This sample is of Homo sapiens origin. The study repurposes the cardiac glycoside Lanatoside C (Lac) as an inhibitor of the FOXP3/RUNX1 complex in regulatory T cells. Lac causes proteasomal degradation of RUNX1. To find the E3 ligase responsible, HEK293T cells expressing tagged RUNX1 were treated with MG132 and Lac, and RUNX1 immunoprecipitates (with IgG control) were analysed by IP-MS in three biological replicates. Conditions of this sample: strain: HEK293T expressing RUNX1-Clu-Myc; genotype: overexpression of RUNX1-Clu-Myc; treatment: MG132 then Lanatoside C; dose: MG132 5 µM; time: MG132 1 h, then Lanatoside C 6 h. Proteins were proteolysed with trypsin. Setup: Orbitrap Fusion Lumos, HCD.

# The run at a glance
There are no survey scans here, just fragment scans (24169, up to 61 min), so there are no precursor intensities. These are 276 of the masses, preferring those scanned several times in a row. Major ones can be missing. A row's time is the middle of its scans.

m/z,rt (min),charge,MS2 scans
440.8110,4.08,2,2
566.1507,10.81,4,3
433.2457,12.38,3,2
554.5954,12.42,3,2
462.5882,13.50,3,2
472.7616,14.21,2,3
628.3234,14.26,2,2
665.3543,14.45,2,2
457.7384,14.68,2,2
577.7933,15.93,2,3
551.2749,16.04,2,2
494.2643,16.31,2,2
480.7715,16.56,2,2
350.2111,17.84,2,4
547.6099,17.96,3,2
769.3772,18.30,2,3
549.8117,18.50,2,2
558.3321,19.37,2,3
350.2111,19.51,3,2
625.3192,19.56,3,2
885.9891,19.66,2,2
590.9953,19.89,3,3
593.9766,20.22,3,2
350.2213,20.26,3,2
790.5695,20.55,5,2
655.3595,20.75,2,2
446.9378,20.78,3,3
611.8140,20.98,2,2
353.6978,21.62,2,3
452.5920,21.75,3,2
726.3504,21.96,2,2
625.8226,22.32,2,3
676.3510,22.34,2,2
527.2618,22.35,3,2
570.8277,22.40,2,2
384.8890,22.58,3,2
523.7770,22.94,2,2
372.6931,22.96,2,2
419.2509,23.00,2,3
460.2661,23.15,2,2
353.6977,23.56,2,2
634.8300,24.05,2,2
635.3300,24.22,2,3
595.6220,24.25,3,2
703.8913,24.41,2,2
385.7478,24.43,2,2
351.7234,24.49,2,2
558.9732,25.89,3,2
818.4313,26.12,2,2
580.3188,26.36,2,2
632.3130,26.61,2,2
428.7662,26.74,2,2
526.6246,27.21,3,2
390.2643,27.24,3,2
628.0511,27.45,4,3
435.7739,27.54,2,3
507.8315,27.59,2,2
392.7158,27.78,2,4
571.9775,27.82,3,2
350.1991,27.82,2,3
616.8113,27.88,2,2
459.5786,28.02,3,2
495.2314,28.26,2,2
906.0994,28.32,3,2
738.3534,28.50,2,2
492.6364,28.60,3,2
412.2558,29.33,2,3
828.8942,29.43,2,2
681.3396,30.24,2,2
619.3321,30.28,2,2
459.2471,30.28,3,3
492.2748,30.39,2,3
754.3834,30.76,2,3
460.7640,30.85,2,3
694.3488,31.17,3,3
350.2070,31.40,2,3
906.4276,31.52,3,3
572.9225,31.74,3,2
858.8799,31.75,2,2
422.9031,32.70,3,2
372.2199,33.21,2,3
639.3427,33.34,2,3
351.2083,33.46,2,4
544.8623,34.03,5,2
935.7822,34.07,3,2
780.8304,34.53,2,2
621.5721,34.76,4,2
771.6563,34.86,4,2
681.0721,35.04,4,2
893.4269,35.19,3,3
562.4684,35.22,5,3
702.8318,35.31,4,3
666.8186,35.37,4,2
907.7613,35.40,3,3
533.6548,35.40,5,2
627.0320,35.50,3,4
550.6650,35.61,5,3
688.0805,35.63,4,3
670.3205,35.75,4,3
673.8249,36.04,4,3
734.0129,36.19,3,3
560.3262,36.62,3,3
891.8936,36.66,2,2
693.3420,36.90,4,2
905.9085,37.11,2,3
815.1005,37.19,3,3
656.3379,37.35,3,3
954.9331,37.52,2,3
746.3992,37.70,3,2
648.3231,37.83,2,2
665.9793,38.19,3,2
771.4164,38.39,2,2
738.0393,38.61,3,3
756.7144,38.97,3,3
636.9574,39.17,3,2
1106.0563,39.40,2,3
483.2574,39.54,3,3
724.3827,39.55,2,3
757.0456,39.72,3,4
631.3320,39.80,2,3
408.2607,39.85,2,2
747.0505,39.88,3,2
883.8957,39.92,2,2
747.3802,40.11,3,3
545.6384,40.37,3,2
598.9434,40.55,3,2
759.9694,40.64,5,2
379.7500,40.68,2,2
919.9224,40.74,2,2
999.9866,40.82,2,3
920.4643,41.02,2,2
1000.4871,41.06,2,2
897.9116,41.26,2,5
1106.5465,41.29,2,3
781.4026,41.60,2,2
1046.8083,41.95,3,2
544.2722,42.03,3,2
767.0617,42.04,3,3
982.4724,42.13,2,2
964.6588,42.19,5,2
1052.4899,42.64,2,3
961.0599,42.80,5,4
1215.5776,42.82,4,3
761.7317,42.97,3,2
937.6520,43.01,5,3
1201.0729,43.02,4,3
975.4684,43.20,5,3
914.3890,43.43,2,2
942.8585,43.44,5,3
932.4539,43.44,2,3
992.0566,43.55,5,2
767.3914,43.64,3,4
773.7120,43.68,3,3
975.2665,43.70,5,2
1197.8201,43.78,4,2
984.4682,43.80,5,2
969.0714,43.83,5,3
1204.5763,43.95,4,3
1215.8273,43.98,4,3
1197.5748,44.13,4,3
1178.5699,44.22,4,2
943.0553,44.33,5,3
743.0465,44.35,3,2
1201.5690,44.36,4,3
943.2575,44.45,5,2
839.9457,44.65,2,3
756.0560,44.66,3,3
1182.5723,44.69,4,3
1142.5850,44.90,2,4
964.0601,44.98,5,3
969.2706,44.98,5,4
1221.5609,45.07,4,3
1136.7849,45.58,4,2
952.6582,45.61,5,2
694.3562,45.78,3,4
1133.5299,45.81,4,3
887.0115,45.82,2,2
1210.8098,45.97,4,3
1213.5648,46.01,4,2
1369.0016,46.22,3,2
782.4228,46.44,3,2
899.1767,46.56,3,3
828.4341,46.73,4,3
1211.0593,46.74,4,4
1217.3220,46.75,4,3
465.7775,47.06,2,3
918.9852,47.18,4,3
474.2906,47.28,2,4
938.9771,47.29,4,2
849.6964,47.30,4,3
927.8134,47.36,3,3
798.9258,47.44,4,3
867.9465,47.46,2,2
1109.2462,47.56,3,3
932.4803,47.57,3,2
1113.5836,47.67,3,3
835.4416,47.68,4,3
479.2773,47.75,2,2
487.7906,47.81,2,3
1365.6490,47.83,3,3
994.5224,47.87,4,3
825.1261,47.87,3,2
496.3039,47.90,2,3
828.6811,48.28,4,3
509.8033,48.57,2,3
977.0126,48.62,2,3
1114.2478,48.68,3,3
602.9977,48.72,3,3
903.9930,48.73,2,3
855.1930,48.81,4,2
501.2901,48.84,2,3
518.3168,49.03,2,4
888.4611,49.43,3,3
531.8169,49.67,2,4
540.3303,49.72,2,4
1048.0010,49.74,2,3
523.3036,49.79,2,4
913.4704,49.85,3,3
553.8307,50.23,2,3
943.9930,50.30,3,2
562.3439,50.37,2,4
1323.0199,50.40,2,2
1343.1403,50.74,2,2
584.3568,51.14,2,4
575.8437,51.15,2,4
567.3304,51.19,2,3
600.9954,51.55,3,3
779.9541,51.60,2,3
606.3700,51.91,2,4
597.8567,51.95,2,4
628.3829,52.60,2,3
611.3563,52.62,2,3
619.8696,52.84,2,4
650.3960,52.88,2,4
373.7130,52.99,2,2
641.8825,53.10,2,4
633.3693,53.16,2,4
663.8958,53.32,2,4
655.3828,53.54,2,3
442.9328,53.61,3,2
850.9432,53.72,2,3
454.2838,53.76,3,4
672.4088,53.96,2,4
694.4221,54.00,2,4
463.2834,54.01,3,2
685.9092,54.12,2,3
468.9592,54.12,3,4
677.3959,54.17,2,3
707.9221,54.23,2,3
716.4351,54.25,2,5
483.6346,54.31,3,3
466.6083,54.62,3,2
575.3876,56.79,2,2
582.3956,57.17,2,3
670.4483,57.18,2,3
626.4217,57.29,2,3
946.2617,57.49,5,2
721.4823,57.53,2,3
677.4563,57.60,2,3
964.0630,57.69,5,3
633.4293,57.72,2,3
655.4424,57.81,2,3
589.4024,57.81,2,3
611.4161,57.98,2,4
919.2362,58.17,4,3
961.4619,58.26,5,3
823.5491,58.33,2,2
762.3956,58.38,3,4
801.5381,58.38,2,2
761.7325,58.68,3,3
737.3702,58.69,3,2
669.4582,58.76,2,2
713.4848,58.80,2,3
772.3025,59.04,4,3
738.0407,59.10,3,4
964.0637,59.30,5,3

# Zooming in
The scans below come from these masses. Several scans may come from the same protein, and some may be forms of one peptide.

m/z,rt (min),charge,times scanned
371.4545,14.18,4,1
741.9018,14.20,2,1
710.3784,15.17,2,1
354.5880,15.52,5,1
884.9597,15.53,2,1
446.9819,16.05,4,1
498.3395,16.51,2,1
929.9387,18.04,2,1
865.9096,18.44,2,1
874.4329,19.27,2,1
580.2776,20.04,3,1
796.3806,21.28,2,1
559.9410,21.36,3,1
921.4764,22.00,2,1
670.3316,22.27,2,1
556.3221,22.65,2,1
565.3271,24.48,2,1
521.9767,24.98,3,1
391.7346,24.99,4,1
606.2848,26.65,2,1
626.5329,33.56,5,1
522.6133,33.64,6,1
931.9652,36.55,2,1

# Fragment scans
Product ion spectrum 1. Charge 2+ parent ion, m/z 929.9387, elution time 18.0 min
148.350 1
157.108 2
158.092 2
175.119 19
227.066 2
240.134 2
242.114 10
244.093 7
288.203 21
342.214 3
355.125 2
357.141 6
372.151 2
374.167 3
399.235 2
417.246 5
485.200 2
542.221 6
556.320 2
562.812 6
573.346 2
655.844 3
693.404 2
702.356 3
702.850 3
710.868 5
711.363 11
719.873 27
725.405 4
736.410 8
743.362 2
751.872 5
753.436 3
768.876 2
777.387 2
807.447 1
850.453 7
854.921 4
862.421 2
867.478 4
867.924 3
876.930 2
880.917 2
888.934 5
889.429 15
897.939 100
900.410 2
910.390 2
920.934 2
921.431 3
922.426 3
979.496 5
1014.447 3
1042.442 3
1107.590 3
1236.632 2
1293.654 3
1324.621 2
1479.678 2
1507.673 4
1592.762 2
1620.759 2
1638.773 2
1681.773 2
Labelled peaks: 175.12 y1; 288.20 y2; 417.25 y3; 573.35 y4; 751.87 y12++; 242.11 b2; 357.14 b3; 485.20 b4; 542.22 b5; 1042.44 b9; 157.11 y1-H2O; 158.09 y1-NH3; 399.24 y3-H2O; 556.32 y4-NH3; 753.44 y6-CH4SO; 867.48 y7-CH4SO; 719.87 y12-CH4SO++; 743.36 y12-NH3++; 910.39 b8-H2O; 1507.67 b13-CH4SO; 1620.76 b14-CH4SO; 1014.45 a9; 897.94 prec-CH4SO++; 920.93 prec-H2O++; 921.43 prec-NH3++; 372.15 int QDQ
Top candidate: (ac)-AQDQGEKENPM(ox)RELR (99%)
From: Large ribosomal subunit protein uL5 (RPL11, P62913)

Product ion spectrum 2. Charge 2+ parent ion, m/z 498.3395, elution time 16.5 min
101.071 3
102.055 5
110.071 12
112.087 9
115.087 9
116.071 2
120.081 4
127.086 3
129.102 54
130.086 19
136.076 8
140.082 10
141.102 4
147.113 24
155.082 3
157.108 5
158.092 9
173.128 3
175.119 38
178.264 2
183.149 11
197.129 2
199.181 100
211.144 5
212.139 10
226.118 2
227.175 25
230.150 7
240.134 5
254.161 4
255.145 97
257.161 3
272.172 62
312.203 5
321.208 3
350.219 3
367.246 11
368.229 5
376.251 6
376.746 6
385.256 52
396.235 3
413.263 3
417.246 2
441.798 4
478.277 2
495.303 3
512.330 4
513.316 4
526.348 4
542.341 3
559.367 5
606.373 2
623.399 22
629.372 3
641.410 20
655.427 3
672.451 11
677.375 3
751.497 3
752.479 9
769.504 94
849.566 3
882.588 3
Labelled peaks: 147.11 y1; 559.37 y4; 672.45 y5; 769.50 y6; 385.26 y6++; 882.59 y7; 441.80 y7++; 227.18 b2; 849.57 b7; 129.10 y1-H2O; 130.09 y1-NH3; 542.34 y4-NH3; 655.43 y5-NH3; 752.48 y6-NH3; 376.75 y6-NH3++; 199.18 a2; 183.15 int LP-CO; 211.14 int LP; 257.16 int QK; 367.25 int PLR; 413.26 int RQK; 495.30 int PLRQ; 526.35 int LRQK; 623.40 int PLRQK; 101.07 immonium Q; 112.09 immonium R-NH3
Top candidate: LLPLRQKK (90%)
From: Large ribosomal subunit protein uL3 (RPL3, P39023)

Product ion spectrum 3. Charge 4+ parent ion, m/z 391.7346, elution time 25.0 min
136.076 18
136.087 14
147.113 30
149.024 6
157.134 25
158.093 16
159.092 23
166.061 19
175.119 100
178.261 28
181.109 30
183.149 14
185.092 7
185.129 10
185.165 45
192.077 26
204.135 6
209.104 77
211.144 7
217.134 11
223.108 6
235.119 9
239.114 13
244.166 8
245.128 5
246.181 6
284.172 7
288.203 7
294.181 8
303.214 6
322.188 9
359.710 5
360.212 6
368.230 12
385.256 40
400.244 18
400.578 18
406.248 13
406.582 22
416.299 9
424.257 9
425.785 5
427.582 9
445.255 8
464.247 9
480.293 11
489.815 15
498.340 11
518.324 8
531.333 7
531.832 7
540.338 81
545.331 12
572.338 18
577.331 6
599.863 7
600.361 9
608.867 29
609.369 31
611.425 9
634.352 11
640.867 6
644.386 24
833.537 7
Labelled peaks: 175.12 y1; 288.20 y2; 385.26 y3; 498.34 y4; 611.43 y5; 572.34 y9++; 640.87 y10++; 427.58 y10+++; 158.09 y1-NH3; 368.23 y3-NH3; 540.34 y9-CH4SO++; 608.87 y10-CH4SO++; 185.17 a2; 322.19 int IAH; 609.37 y10-CH4SO++ 13C
Top candidate: VIAHTQM(ox)RLLPLR (99%)
From: Large ribosomal subunit protein uL3 (RPL3, P39023)

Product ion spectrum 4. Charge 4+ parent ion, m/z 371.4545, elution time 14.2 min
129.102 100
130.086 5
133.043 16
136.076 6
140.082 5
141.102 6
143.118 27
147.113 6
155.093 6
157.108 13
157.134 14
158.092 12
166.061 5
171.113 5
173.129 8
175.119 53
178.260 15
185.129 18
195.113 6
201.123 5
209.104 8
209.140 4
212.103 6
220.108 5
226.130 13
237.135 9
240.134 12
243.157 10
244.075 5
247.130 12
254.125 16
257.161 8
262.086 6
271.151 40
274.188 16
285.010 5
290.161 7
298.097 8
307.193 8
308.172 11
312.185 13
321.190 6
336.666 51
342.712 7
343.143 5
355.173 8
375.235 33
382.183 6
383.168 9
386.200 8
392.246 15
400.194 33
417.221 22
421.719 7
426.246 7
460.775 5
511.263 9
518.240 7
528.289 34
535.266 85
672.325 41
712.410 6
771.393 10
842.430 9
Labelled peaks: 175.12 y1; 274.19 y2; 375.24 y3; 535.27 y4; 672.33 y5; 336.67 y5++; 771.39 y6; 386.20 y6++; 842.43 y7; 421.72 y7++; 271.15 b2; 400.19 b3; 528.29 b4; 321.19 b5++; 712.41 b6; 157.11 y1-H2O; 158.09 y1-NH3; 257.16 y2-NH3; 518.24 y4-NH3; 254.13 b2-NH3; 382.18 b3-H2O; 383.17 b3-NH3; 511.26 b4-NH3; 312.19 b5-H2O++; 243.16 a2; 143.12 int AV-CO; 157.13 int IA-CO; 171.11 int AV; 173.13 int TV-CO; 185.13 int IA; 201.12 int TV; 209.14 int VH-CO; 237.14 int VH; 244.08 int C(cam)T-H2O; 262.09 int C(cam)T; 298.10 int HC(cam); 308.17 int AVH; 133.04 immonium C(cam)
Top candidate: RNEKIAVHC(cam)TVR (99%)
From: Large ribosomal subunit protein uL5 (RPL11, P62913)

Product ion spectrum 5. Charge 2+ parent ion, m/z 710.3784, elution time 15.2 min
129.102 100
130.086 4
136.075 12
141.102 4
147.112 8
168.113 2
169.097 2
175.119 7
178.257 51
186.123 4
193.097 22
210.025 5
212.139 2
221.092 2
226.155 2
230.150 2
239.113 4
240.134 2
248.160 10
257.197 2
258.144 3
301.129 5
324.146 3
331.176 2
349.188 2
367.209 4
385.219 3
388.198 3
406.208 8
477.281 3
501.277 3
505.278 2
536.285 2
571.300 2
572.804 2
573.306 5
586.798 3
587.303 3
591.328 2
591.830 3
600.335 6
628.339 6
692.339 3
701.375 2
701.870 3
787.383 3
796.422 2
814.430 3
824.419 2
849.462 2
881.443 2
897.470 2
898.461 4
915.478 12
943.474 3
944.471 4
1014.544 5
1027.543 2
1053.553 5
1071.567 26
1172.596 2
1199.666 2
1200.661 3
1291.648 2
Labelled peaks: 147.11 y1; 248.16 y2; 385.22 y3; 571.30 y4; 814.43 y6; 915.48 y7; 1014.54 y8; 1071.57 y9; 536.29 y9++; 1199.67 y10; 600.34 y10++; 221.09 b2; 349.19 b3; 406.21 b4; 505.28 b5; 849.46 b8; 1172.60 b10; 586.80 b10++; 129.10 y1-H2O; 130.09 y1-NH3; 230.15 y2-H2O; 367.21 y3-H2O; 796.42 y6-H2O; 897.47 y7-H2O; 898.46 y7-NH3; 1053.55 y9-H2O; 591.33 y10-H2O++; 331.18 b3-H2O; 388.20 b4-H2O; 193.10 a2; 477.28 a5; 701.38 prec-H2O++; 701.87 prec-NH3++; 186.12 int KG; 239.11 int HT; 240.13 int GVT-H2O; 258.14 int GVT; 324.15 int WH; 136.08 immonium Y; 587.30 b10++ 13C; 1200.66 y10 13C
Top candidate: GYKGVTSRWHTK (99%)
From: Large ribosomal subunit protein uL3 (RPL3, P39023)

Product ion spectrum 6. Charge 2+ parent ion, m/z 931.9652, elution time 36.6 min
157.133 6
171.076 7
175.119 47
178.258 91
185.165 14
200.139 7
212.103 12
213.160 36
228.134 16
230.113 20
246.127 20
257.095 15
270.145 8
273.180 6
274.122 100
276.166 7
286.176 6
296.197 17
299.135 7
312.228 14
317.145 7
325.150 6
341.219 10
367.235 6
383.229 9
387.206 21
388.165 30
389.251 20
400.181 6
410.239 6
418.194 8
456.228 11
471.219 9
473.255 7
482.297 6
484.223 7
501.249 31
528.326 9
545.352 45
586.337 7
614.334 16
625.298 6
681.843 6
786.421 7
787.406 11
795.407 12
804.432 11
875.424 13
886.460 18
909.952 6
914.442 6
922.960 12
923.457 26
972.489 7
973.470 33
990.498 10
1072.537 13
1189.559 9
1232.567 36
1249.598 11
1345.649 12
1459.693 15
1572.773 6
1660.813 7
Labelled peaks: 175.12 y1; 276.17 y2; 389.25 y3; 545.35 y4; 804.43 y7; 990.50 y9; 1249.60 y11; 625.30 y11++; 681.84 y12++; 795.41 y14++; 875.42 y15++; 274.12 b2; 387.21 b3; 501.25 b4; 614.33 b5; 528.33 y4-NH3; 786.42 y7-H2O; 787.41 y7-NH3; 972.49 y9-H2O; 973.47 y9-NH3; 1072.54 y10-NH3; 1232.57 y11-NH3; 1345.65 y12-NH3; 1459.69 y13-NH3; 1572.77 y14-NH3; 484.22 b4-NH3; 246.13 a2; 473.26 a4; 586.34 a5; 922.96 prec-H2O++; 923.46 prec-NH3++; 200.14 int LN-CO; 228.13 int LN; 341.22 int LNI; 388.17 int C(cam)LN
Top candidate: LC(cam)LNIC(cam)VGESGDRLTR (99%)
From: Large ribosomal subunit protein uL5 (RPL11, P62913)

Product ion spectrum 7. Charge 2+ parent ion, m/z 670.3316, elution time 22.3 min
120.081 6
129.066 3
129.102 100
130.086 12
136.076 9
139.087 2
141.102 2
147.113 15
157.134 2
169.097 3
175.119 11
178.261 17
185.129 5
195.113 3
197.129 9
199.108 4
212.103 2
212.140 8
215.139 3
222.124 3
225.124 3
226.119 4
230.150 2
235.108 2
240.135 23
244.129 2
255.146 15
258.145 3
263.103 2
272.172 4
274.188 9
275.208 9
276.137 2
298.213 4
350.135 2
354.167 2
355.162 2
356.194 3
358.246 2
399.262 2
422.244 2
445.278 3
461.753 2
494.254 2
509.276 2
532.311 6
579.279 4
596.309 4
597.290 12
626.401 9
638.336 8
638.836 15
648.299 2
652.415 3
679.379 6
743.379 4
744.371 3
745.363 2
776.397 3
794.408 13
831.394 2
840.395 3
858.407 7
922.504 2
Labelled peaks: 147.11 y1; 275.21 y2; 422.24 y3; 509.28 y4; 596.31 y5; 743.38 y6; 858.41 y7; 225.12 b2; 354.17 b3; 597.29 b5; 831.39 b7; 129.10 y1-H2O; 130.09 y1-NH3; 358.25 y3-CH4SO; 445.28 y4-CH4SO; 532.31 y5-CH4SO; 679.38 y6-CH4SO; 794.41 y7-CH4SO; 840.40 y7-H2O; 922.50 y8-CH4SO; 579.28 b5-H2O; 197.13 a2; 638.34 prec-CH4SO++; 350.14 int DFS; 120.08 immonium F
Top candidate: (pyro)-QLEKDFSSM(ox)KK (99%)
From: Large ribosomal subunit protein uL3 (RPL3, P39023)

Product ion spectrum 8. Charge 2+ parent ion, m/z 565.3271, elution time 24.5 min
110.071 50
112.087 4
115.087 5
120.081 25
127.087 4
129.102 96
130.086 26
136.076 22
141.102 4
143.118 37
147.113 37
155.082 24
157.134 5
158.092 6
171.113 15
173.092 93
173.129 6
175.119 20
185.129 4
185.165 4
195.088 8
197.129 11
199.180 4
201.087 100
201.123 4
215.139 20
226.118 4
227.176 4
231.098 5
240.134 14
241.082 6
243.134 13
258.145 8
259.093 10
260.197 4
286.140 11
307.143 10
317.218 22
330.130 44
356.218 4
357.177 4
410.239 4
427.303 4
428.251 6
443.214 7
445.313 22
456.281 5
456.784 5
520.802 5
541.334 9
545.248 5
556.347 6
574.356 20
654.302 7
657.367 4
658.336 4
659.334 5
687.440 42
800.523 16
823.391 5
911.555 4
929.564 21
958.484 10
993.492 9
Labelled peaks: 147.11 y1; 260.20 y2; 317.22 y3; 445.31 y4; 574.36 y5; 687.44 y6; 800.52 y7; 929.56 y8; 201.09 b2; 330.13 b3; 443.21 b4; 129.10 y1-H2O; 130.09 y1-NH3; 427.30 y4-H2O; 556.35 y5-H2O; 911.56 y8-H2O; 456.28 y8-H2O++; 520.80 y9-H2O++; 173.09 a2; 199.18 int IL-CO; 215.14 int EI-CO; 227.18 int IL; 231.10 int EE-CO; 240.13 int EK-H2O; 241.08 int EE-H2O; 243.13 int EI; 258.15 int EK; 259.09 int EE; 356.22 int EIL; 428.25 int LEKG; 456.78 y8-H2O++ 13C
Top candidate: AEEILEKGLK (99%)
From: Large ribosomal subunit protein uL5 (RPL11, P62913)
Probable co-eluting peptide: AVDALLTHC(cam)K [z=2] - 171.11 b2; 286.14 b3; 307.14 y2; 357.18 b4; 545.25 y4; 658.34 y5

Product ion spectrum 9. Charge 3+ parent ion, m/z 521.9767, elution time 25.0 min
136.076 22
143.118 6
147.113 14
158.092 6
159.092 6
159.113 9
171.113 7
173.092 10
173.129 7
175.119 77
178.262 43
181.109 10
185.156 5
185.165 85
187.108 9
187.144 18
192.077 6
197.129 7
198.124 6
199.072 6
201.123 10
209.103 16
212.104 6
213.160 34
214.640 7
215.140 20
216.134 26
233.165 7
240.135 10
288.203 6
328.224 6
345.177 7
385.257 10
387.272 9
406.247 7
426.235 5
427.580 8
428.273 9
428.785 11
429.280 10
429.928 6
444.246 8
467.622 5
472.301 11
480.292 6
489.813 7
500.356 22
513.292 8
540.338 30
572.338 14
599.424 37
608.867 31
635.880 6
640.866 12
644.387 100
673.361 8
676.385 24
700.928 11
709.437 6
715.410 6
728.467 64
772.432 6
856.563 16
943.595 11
Same neutral mass as scan 3, at another charge and at about the same time. The peaks in common include that scan's y1, y2, y3, y9++, y10++ and y10+++.
Labelled peaks: 175.12 y1; 288.20 y2; 385.26 y3; 572.34 y9++; 640.87 y10++; 427.58 y10+++; 676.39 y11++; 213.16 b2; 158.09 y1-NH3; 540.34 y9-CH4SO++; 608.87 y10-CH4SO++; 644.39 y11-CH4SO++; 185.17 a2
Top candidate: VIAHTQM(ox)RLLPLR (99%)
From: Large ribosomal subunit protein uL3 (RPL3, P39023)

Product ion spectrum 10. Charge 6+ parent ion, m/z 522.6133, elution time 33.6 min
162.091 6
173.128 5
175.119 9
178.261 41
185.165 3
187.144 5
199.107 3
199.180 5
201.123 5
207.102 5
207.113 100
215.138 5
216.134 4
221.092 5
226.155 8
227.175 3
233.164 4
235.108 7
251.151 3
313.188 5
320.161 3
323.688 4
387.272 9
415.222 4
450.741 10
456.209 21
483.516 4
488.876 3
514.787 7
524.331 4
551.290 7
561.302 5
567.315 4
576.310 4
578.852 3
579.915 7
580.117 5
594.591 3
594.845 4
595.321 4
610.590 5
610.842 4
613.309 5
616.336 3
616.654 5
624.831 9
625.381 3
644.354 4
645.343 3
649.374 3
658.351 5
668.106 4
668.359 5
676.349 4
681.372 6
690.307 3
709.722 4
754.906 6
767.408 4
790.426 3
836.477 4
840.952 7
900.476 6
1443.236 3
Labelled peaks: 175.12 y1; 387.27 y3; 524.33 y4; 625.38 y5; 415.22 y7++; 900.48 y8; 450.74 y8++; 514.79 y9++; 624.83 y11++; 681.37 y12++; 754.91 y13++; 790.43 y14++; 840.95 y15++; 644.35 y17+++; 709.72 y19+++; 235.11 b2; 690.31 b6; 767.41 b21+++; 836.48 y8-CH4SO; 649.37 y12-CH4SO++; 207.11 a2; 187.14 int LT-CO; 215.14 int LT; 216.13 int SK; 221.09 int GY; 226.16 int PK; 251.15 int HL; 313.19 int PSK; 320.16 int TAF; 456.21 int PKDD
Top candidate: SFPKDDPSKPVHLTAFLGYKAGM(ox)THIVR via the M+2 peak (99%)
From: Large ribosomal subunit protein uL3 (RPL3, P39023)

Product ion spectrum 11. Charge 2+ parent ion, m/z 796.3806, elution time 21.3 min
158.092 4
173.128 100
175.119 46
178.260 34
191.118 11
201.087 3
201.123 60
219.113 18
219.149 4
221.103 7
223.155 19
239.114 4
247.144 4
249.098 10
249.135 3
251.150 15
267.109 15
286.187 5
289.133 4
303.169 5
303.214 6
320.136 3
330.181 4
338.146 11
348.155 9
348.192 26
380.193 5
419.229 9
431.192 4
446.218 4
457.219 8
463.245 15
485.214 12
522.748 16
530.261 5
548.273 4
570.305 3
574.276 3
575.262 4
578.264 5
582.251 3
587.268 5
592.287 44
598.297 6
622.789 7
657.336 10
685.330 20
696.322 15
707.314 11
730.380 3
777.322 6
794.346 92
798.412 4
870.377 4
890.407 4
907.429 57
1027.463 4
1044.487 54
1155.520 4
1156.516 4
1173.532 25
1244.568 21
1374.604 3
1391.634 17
Labelled peaks: 175.12 y1; 303.21 y2; 463.25 y3; 592.29 y4; 707.31 y5; 794.35 y6; 907.43 y7; 1044.49 y8; 522.75 y8++; 1173.53 y9; 587.27 y9++; 1244.57 y10; 622.79 y10++; 1391.63 y11; 696.32 y11++; 201.12 b2; 348.19 b3; 419.23 b4; 548.27 b5; 685.33 b6; 798.41 b7; 158.09 y1-NH3; 286.19 y2-NH3; 446.22 y3-NH3; 574.28 y4-H2O; 575.26 y4-NH3; 777.32 y6-NH3; 890.41 y7-NH3; 1027.46 y8-NH3; 1155.52 y9-H2O; 1156.52 y9-NH3; 578.26 y9-H2O++; 1374.60 y11-NH3; 330.18 b3-H2O; 530.26 b5-H2O; 173.13 a2; 657.34 a6; 191.12 int FA-CO; 201.09 int AE; 219.11 int FA; 219.15 int VF-CO; 223.16 int HI-CO; 239.11 int EH-CO; 247.14 int VF; 249.10 int EH-H2O; 251.15 int HI; 267.11 int EH; 289.13 int C(cam)K; 320.14 int AEH-H2O; 338.15 int AEH; 348.16 int FAE; 380.19 int EHI; 485.21 int FAEH
Top candidate: TVFAEHISDEC(cam)KR (99%)
From: Large ribosomal subunit protein uL3 (RPL3, P39023)

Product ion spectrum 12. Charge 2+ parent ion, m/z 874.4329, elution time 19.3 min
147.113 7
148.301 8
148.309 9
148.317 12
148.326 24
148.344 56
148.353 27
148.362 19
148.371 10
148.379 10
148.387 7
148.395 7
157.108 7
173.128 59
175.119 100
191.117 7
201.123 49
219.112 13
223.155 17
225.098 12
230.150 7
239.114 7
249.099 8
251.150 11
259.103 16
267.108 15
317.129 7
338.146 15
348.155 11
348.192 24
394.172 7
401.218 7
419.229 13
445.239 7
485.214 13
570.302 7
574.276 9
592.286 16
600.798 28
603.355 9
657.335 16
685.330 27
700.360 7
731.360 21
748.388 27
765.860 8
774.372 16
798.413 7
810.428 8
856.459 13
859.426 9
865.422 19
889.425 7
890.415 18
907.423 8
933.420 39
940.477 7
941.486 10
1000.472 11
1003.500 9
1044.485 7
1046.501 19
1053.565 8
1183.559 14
Relative to scan 11, the neutral mass is about 156.10 Da heavier. Recurring here: that scan's b2, b3, b4, b6, b7 and y1. Shifted by that mass, divided by the ion's charge: that scan's y4 to 748.39 (y5 here), y8++ to 600.80 (y9++ here), y11++ to 774.37 (y12++ here).
Labelled peaks: 175.12 y1; 748.39 y5; 600.80 y9++; 774.37 y12++; 201.12 b2; 348.19 b3; 419.23 b4; 685.33 b6; 798.41 b7; 1000.47 b9; 157.11 y1-H2O; 731.36 y5-NH3; 933.42 y7-NH3; 1046.50 y8-NH3; 1183.56 y9-NH3; 592.29 y9-NH3++; 765.86 y12-NH3++; 401.22 b4-H2O; 173.13 a2; 657.34 a6; 865.42 prec-H2O++; 191.12 int FA-CO; 219.11 int FA; 223.16 int HI-CO; 239.11 int EH-CO; 249.10 int EH-H2O; 251.15 int HI; 267.11 int EH; 338.15 int AEH; 348.16 int FAE; 485.21 int FAEH; 574.28 int EC(cam)KR
Top candidate: TVFAEHISDEC(cam)KRR (99%)
From: Large ribosomal subunit protein uL3 (RPL3, P39023)

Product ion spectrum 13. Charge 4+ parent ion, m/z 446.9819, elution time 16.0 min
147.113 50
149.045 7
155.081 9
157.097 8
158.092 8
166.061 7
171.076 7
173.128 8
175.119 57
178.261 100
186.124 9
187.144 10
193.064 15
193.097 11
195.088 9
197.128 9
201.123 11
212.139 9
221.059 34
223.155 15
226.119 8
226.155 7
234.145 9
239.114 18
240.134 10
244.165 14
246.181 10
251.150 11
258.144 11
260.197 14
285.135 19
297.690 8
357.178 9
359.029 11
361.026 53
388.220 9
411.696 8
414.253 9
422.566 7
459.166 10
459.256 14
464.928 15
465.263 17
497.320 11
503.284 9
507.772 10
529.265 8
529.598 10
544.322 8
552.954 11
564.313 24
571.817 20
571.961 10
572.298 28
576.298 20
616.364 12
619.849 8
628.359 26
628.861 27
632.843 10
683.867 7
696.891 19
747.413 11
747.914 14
Labelled peaks: 147.11 y1; 234.15 y2; 388.22 y4; 544.32 y5; 571.82 y10++; 628.36 y11++; 696.89 y12++; 464.93 y12+++; 747.41 y13++; 552.95 y14+++; 571.96 y15+++; 619.85 y11-NH3++; 465.26 y12+++ 13C; 628.86 y11++ 13C; 747.91 y13++ 13C
Top candidate: AGM(diox)THIVREVDRPGSK (85%)
From: Large ribosomal subunit protein uL3 (RPL3, P39023)

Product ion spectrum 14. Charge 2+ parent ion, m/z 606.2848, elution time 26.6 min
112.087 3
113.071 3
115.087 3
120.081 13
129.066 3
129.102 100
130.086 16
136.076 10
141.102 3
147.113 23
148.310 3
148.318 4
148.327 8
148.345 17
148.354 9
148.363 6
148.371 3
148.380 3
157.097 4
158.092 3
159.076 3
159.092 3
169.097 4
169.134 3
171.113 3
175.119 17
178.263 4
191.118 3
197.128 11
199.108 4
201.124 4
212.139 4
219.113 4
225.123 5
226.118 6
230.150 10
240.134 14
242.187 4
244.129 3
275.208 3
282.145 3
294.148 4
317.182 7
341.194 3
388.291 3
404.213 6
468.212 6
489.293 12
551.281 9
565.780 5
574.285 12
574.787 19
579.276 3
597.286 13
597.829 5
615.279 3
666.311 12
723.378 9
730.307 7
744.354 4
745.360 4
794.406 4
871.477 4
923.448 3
Compared with scan 7, this peptide measures about 128.09 Da lighter. The peaks in common include scan 7's b2, b5 and y1. Shifted by that mass: that scan's y3 to 294.15 (y2 here), y5 to 468.21 (y4 here), y6 to 615.28 (y5 here), y7 to 730.31 (y6 here).
Labelled peaks: 147.11 y1; 294.15 y2; 468.21 y4; 615.28 y5; 730.31 y6; 225.12 b2; 597.29 b5; 744.35 b6; 129.10 y1-H2O; 130.09 y1-NH3; 230.15 y2-CH4SO; 317.18 y3-CH4SO; 404.21 y4-CH4SO; 551.28 y5-CH4SO; 666.31 y6-CH4SO; 794.41 y7-CH4SO; 923.45 y8-CH4SO; 579.28 b5-H2O; 197.13 a2; 574.29 prec-CH4SO++; 120.08 immonium F
Top candidate: (pyro)-QLEKDFSSM(ox)K (99%)
From: Large ribosomal subunit protein uL3 (RPL3, P39023)

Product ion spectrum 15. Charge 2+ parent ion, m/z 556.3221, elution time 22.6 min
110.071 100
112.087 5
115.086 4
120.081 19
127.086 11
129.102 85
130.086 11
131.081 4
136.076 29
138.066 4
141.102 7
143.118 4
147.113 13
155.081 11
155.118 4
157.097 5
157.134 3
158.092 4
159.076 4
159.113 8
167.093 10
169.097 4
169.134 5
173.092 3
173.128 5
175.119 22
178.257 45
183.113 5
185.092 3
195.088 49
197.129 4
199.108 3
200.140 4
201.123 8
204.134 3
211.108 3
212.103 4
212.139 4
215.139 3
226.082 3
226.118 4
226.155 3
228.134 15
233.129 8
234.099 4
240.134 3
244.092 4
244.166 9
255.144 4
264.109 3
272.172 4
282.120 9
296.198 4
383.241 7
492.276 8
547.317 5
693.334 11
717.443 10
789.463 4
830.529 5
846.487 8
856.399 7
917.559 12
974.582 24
Labelled peaks: 147.11 y1; 717.44 y6; 830.53 y7; 917.56 y8; 974.58 y9; 195.09 b2; 282.12 b3; 129.10 y1-H2O; 130.09 y1-NH3; 383.24 y3-NH3; 264.11 b3-H2O; 167.09 a2; 547.32 prec-H2O++; 110.07 immonium H; 112.09 immonium R-NH3; 120.08 immonium F
Top candidate: HGSLGFLPRK (98%)
From: Large ribosomal subunit protein uL3 (RPL3, P39023)

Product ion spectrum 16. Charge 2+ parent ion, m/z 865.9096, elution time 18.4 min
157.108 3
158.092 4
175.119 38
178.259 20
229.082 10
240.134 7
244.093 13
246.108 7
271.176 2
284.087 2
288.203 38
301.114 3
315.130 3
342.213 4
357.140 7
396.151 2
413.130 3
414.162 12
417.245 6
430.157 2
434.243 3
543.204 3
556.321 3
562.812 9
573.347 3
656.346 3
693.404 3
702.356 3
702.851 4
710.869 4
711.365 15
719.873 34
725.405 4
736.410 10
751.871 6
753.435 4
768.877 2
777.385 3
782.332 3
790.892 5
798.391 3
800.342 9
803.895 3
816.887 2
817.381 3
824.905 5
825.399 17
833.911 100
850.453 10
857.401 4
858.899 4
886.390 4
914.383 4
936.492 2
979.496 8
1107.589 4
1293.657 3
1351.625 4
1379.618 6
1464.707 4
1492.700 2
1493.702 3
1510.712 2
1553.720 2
Labelled peaks: 175.12 y1; 288.20 y2; 417.25 y3; 573.35 y4; 751.87 y12++; 229.08 b2; 357.14 b3; 414.16 b4; 543.20 b5; 800.34 b7; 914.38 b8; 157.11 y1-H2O; 158.09 y1-NH3; 271.18 y2-NH3; 556.32 y4-NH3; 753.44 y6-CH4SO; 719.87 y12-CH4SO++; 396.15 b4-H2O; 782.33 b7-H2O; 1379.62 b12-CH4SO; 1492.70 b13-CH4SO; 886.39 a8; 833.91 prec-CH4SO++; 857.40 prec-NH3++; 301.11 int DQG; 315.13 int QGE; 430.16 int DQGE; 1493.70 b13-CH4SO 13C
Top candidate: (ac)-ADQGEKENPM(ox)RELR (99%)
From: a variant or close relative of Large ribosomal subunit protein uL5 (RPL11, P62913)

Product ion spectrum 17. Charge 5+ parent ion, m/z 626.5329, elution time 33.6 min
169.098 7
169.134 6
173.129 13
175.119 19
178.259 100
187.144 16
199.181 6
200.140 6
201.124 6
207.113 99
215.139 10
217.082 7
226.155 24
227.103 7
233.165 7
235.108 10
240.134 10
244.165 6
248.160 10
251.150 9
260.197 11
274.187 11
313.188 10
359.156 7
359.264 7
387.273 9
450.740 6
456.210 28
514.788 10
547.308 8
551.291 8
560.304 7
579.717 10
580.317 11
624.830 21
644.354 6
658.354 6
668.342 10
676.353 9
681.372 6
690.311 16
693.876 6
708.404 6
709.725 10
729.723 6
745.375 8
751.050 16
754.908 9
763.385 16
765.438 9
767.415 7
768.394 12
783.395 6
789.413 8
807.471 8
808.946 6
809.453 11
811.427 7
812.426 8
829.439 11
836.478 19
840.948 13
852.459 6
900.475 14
Labelled peaks: 175.12 y1; 274.19 y2; 387.27 y3; 829.44 y7; 900.48 y8; 450.74 y8++; 514.79 y9++; 624.83 y11++; 681.37 y12++; 754.91 y13++; 840.95 y15++; 644.35 y17+++; 709.73 y19+++; 560.30 y25^5; 579.72 y26^5; 235.11 b2; 690.31 b6; 668.34 b12++; 767.42 b21+++; 765.44 y7-CH4SO; 811.43 y7-H2O; 836.48 y8-CH4SO; 808.95 y15-CH4SO++; 207.11 a2; 313.19 int PSK; 359.16 int KDD; 456.21 int PKDD
Top candidate: SFPKDDPSKPVHLTAFLGYKAGM(ox)THIVR (99%)
From: Large ribosomal subunit protein uL3 (RPL3, P39023)

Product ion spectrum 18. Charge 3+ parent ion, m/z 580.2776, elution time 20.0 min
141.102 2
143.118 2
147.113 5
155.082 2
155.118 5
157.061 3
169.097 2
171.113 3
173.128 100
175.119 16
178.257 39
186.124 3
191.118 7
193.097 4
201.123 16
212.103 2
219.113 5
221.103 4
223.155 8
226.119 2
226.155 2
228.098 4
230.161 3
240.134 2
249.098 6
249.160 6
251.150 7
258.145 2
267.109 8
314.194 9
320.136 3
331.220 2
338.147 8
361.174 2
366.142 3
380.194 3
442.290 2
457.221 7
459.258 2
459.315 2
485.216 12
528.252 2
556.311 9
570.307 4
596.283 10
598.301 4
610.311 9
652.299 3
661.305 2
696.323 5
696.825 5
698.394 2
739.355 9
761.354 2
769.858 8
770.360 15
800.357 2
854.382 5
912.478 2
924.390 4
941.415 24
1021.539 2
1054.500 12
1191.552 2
Relative to scan 12, this peptide measures about 9.04 Da lighter. The peaks in common include scan 12's b2 and y1. Moved by the same mass, divided by the ion's charge: that scan's y5 to 739.36, y9++ to 596.28, y12++ to 769.86.
Labelled peaks: 175.12 y1; 331.22 y2; 459.32 y3; 230.16 y3++; 610.31 y4; 739.36 y5; 854.38 y6; 941.42 y7; 1054.50 y8; 1191.55 y9; 596.28 y9++; 696.32 y11++; 769.86 y12++; 201.12 b2; 314.19 y2-NH3; 442.29 y3-NH3; 361.17 y5-H2O++; 924.39 y7-NH3; 173.13 a2; 191.12 int FA-CO; 219.11 int FA; 223.16 int HI-CO; 249.10 int EH-H2O; 251.15 int HI; 267.11 int EH; 320.14 int AEH-H2O; 338.15 int AEH; 380.19 int EHI; 485.22 int FAEH; 696.83 y11++ 13C; 770.36 y12++ 13C
Top candidate: TVFAEHISDEC(triox)KRR (90%)
From: Large ribosomal subunit protein uL3 (RPL3, P39023)

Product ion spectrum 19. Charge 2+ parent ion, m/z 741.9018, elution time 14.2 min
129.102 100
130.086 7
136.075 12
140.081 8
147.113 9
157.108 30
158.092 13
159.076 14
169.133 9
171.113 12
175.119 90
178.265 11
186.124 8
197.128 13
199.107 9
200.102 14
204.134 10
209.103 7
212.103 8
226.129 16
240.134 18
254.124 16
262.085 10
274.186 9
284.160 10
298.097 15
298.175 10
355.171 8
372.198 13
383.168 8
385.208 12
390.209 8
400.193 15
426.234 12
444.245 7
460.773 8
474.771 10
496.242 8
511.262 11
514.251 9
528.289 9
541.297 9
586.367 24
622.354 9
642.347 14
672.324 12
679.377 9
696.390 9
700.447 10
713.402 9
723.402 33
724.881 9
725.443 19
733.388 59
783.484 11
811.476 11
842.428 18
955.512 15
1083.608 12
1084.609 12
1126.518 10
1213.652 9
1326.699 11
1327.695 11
The same neutral mass as scan 4, at another charge and at about the same time. Shared peaks include scan 4's b3, b4, y1, y2, y5 and y7.
Labelled peaks: 175.12 y1; 274.19 y2; 672.32 y5; 842.43 y7; 955.51 y8; 1083.61 y9; 1326.70 y11; 400.19 b3; 528.29 b4; 811.48 b7; 474.77 b8++; 157.11 y1-H2O; 158.09 y1-NH3; 254.12 b2-NH3; 383.17 b3-NH3; 511.26 b4-NH3; 372.20 a3; 783.48 a7; 733.39 prec-NH3++; 1084.61 y9 13C; 1327.70 y11 13C
Top candidate: RNEKIAVHC(cam)TVR (99%)
From: Large ribosomal subunit protein uL5 (RPL11, P62913)

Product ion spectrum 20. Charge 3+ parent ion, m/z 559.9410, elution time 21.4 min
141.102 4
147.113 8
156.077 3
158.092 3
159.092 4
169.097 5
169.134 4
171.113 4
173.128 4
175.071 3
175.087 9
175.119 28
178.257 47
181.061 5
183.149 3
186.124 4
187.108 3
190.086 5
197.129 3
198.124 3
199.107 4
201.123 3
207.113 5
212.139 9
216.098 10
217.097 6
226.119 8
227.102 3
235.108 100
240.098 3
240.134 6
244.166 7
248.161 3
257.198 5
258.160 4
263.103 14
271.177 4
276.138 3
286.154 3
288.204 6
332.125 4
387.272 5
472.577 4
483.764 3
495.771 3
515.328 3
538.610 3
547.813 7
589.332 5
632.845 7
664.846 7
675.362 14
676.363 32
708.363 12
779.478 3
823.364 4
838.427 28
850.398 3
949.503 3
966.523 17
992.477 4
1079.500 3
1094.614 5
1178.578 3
Labelled peaks: 175.12 y1; 288.20 y2; 387.27 y3; 515.33 y4; 675.36 y5; 838.43 y6; 966.52 y7; 483.76 y7++; 1094.61 y8; 547.81 y8++; 664.85 y10++; 708.36 y11++; 472.58 y11+++; 263.10 b2; 158.09 y1-NH3; 271.18 y2-NH3; 632.85 y10-CH4SO++; 676.36 y11-CH4SO++; 332.13 b3-H2O; 823.36 b7-NH3; 235.11 a2; 538.61 prec-CH4SO+++; 175.07 int SS; 257.20 int KK; 276.14 int M(ox)K
Top candidate: DFSSM(ox)KKYC(cam)QVIR (99%)
From: Large ribosomal subunit protein uL3 (RPL3, P39023)

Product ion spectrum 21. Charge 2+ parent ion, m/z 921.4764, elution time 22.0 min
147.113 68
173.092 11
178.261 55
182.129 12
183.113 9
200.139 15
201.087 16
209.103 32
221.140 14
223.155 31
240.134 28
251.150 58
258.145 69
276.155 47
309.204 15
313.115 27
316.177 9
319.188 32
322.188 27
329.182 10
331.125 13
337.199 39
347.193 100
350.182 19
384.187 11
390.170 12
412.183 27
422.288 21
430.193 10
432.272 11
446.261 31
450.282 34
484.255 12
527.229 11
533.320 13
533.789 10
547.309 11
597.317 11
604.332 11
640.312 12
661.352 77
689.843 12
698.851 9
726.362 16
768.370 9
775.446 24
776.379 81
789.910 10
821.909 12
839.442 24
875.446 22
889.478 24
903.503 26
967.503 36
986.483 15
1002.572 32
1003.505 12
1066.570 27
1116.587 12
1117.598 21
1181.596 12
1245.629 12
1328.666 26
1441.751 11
Labelled peaks: 147.11 y1; 276.16 y2; 347.19 y3; 446.26 y4; 547.31 y5; 604.33 y6; 661.35 y7; 776.38 y8; 875.45 y9; 1003.51 y10; 1116.59 y11; 1245.63 y12; 821.91 y15++; 200.14 b2; 337.20 b3; 450.28 b4; 597.32 b5; 726.36 b6; 839.44 b7; 967.50 b8; 484.26 b8++; 1066.57 b9; 533.79 b9++; 1181.60 b10; 698.85 b13++; 258.15 y2-H2O; 329.18 y3-H2O; 986.48 y10-NH3; 1328.67 y13-CH4SO; 1441.75 y14-CH4SO; 789.91 y15-CH4SO++; 182.13 b2-H2O; 183.11 b2-NH3; 319.19 b3-H2O; 432.27 b4-H2O; 533.32 b5-CH4SO; 775.45 b7-CH4SO; 903.50 b8-CH4SO; 1002.57 b9-CH4SO; 1117.60 b10-CH4SO; 689.84 b13-H2O++; 309.20 a3; 422.29 a4; 889.48 prec-CH4SO++; 173.09 int AE-CO; 201.09 int AE; 209.10 int AH; 223.16 int HL-CO; 251.15 int HL; 322.19 int AHL; 331.13 int N(deam)GGT; 390.17 int LM(ox)E; 527.23 int HLM(ox)E
Top candidate: KAHLM(ox)EIQVN(deam)GGTVAEK (99%)
From: Large ribosomal subunit protein uL3 (RPL3, P39023)

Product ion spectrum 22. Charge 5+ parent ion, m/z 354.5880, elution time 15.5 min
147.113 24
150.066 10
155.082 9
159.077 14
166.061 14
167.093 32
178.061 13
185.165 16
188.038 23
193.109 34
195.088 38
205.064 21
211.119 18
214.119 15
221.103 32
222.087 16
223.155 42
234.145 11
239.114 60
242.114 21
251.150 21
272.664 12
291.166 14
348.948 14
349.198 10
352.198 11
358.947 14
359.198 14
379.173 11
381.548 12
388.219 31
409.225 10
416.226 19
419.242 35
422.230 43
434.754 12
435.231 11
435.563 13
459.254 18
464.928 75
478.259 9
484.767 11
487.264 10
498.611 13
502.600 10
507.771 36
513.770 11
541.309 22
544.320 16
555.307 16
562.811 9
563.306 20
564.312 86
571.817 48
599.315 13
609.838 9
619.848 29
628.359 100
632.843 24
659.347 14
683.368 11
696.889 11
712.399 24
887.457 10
Relative to scan 13, this peptide measures about 15.99 Da lighter. Recurring here: that scan's y1, y2, y4, y5, y10++, y11++, y12++ and y12+++.
Labelled peaks: 147.11 y1; 234.15 y2; 291.17 y3; 388.22 y4; 544.32 y5; 272.66 y5++; 659.35 y6; 887.46 y8; 571.82 y10++; 381.55 y10+++; 628.36 y11++; 419.24 y11+++; 696.89 y12++; 464.93 y12+++; 498.61 y13+++; 435.23 y8-H2O++; 513.77 y9-NH3++; 562.81 y10-H2O++; 563.31 y10-NH3++; 619.85 y11-NH3++; 242.11 int PGS; 352.20 int THI
Top candidate: AGM(ox)THIVREVDRPGSK (99%)
From: Large ribosomal subunit protein uL3 (RPL3, P39023)

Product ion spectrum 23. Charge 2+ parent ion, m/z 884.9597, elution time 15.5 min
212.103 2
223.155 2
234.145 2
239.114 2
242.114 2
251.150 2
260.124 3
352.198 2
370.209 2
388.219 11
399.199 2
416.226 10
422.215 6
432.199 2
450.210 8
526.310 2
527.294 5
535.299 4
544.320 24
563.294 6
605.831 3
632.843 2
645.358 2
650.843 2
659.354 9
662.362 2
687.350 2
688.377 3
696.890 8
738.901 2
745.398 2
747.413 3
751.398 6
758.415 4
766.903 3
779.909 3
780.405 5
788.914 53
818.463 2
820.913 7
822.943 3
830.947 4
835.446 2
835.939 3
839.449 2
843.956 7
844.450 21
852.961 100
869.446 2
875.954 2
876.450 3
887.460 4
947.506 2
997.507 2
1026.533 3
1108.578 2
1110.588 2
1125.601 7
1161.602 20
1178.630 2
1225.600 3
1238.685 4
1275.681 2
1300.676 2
Same neutral mass as scan 22, in a different charge state and at about the same time. Recurring here: that scan's y2, y4, y5, y6, y8 and y12++.
Labelled peaks: 234.15 y2; 388.22 y4; 544.32 y5; 659.35 y6; 758.42 y7; 887.46 y8; 696.89 y12++; 747.41 y13++; 1225.60 b11; 370.21 y4-H2O; 526.31 y5-H2O; 527.29 y5-NH3; 869.45 y8-H2O; 1026.53 y9-NH3; 1125.60 y10-NH3; 1238.69 y11-NH3; 688.38 y12-NH3++; 738.90 y13-NH3++; 212.10 b3-CH4SO; 450.21 b5-CH4SO; 563.29 b6-CH4SO; 662.36 b7-CH4SO; 818.46 b8-CH4SO; 947.51 b9-CH4SO; 1161.60 b11-CH4SO; 852.96 prec-CH4SO++; 875.95 prec-H2O++; 876.45 prec-NH3++; 242.11 int PGS; 352.20 int THI
Top candidate: AGM(ox)THIVREVDRPGSK (99%)
From: Large ribosomal subunit protein uL3 (RPL3, P39023)

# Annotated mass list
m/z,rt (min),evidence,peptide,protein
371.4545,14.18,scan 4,RNEKIAVHC(cam)TVR,RPL11
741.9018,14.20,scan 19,RNEKIAVHC(cam)TVR,RPL11
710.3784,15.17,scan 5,GYKGVTSRWHTK,RPL3
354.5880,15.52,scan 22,AGM(ox)THIVREVDRPGSK,RPL3
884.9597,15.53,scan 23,AGM(ox)THIVREVDRPGSK,RPL3
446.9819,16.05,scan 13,AGM(diox)THIVREVDRPGSK,RPL3
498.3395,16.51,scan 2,LLPLRQKK,RPL3
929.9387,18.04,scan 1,(ac)-AQDQGEKENPM(ox)RELR,RPL11
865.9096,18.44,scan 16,(ac)-ADQGEKENPM(ox)RELR,a variant or close relative of RPL11
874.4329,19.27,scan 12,TVFAEHISDEC(cam)KRR,RPL3
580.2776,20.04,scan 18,TVFAEHISDEC(triox)KRR,RPL3
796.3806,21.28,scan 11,TVFAEHISDEC(cam)KR,RPL3
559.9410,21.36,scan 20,DFSSM(ox)KKYC(cam)QVIR,RPL3
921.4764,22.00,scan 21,KAHLM(ox)EIQVN(deam)GGTVAEK,RPL3
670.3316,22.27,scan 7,(pyro)-QLEKDFSSM(ox)KK,RPL3
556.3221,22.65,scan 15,HGSLGFLPRK,RPL3
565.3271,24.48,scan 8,AEEILEKGLK,RPL11
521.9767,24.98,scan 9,VIAHTQM(ox)RLLPLR,RPL3
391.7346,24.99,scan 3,VIAHTQM(ox)RLLPLR,RPL3
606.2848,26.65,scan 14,(pyro)-QLEKDFSSM(ox)K,RPL3
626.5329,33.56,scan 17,SFPKDDPSKPVHLTAFLGYKAGM(ox)THIVR,RPL3
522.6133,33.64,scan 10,SFPKDDPSKPVHLTAFLGYKAGM(ox)THIVR via the M+2 peak,RPL3
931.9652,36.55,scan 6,LC(cam)LNIC(cam)VGESGDRLTR,RPL11

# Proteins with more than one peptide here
- Scans 1, 4, 6, 8, 16 and 19: 5 peptides of Large ribosomal subunit protein uL5 (RPL11, P62913) or of its close relatives.
- Scans 2, 3, 5, 7, 9, 10, 11, 12, 13, 14, 15, 17, 18, 20, 21, 22 and 23: 12 peptides of Large ribosomal subunit protein uL3 (RPL3, P39023). These scans cover residues 11-20, 31-66, 104-117, 145-193 and 227-238 of its 403 residues.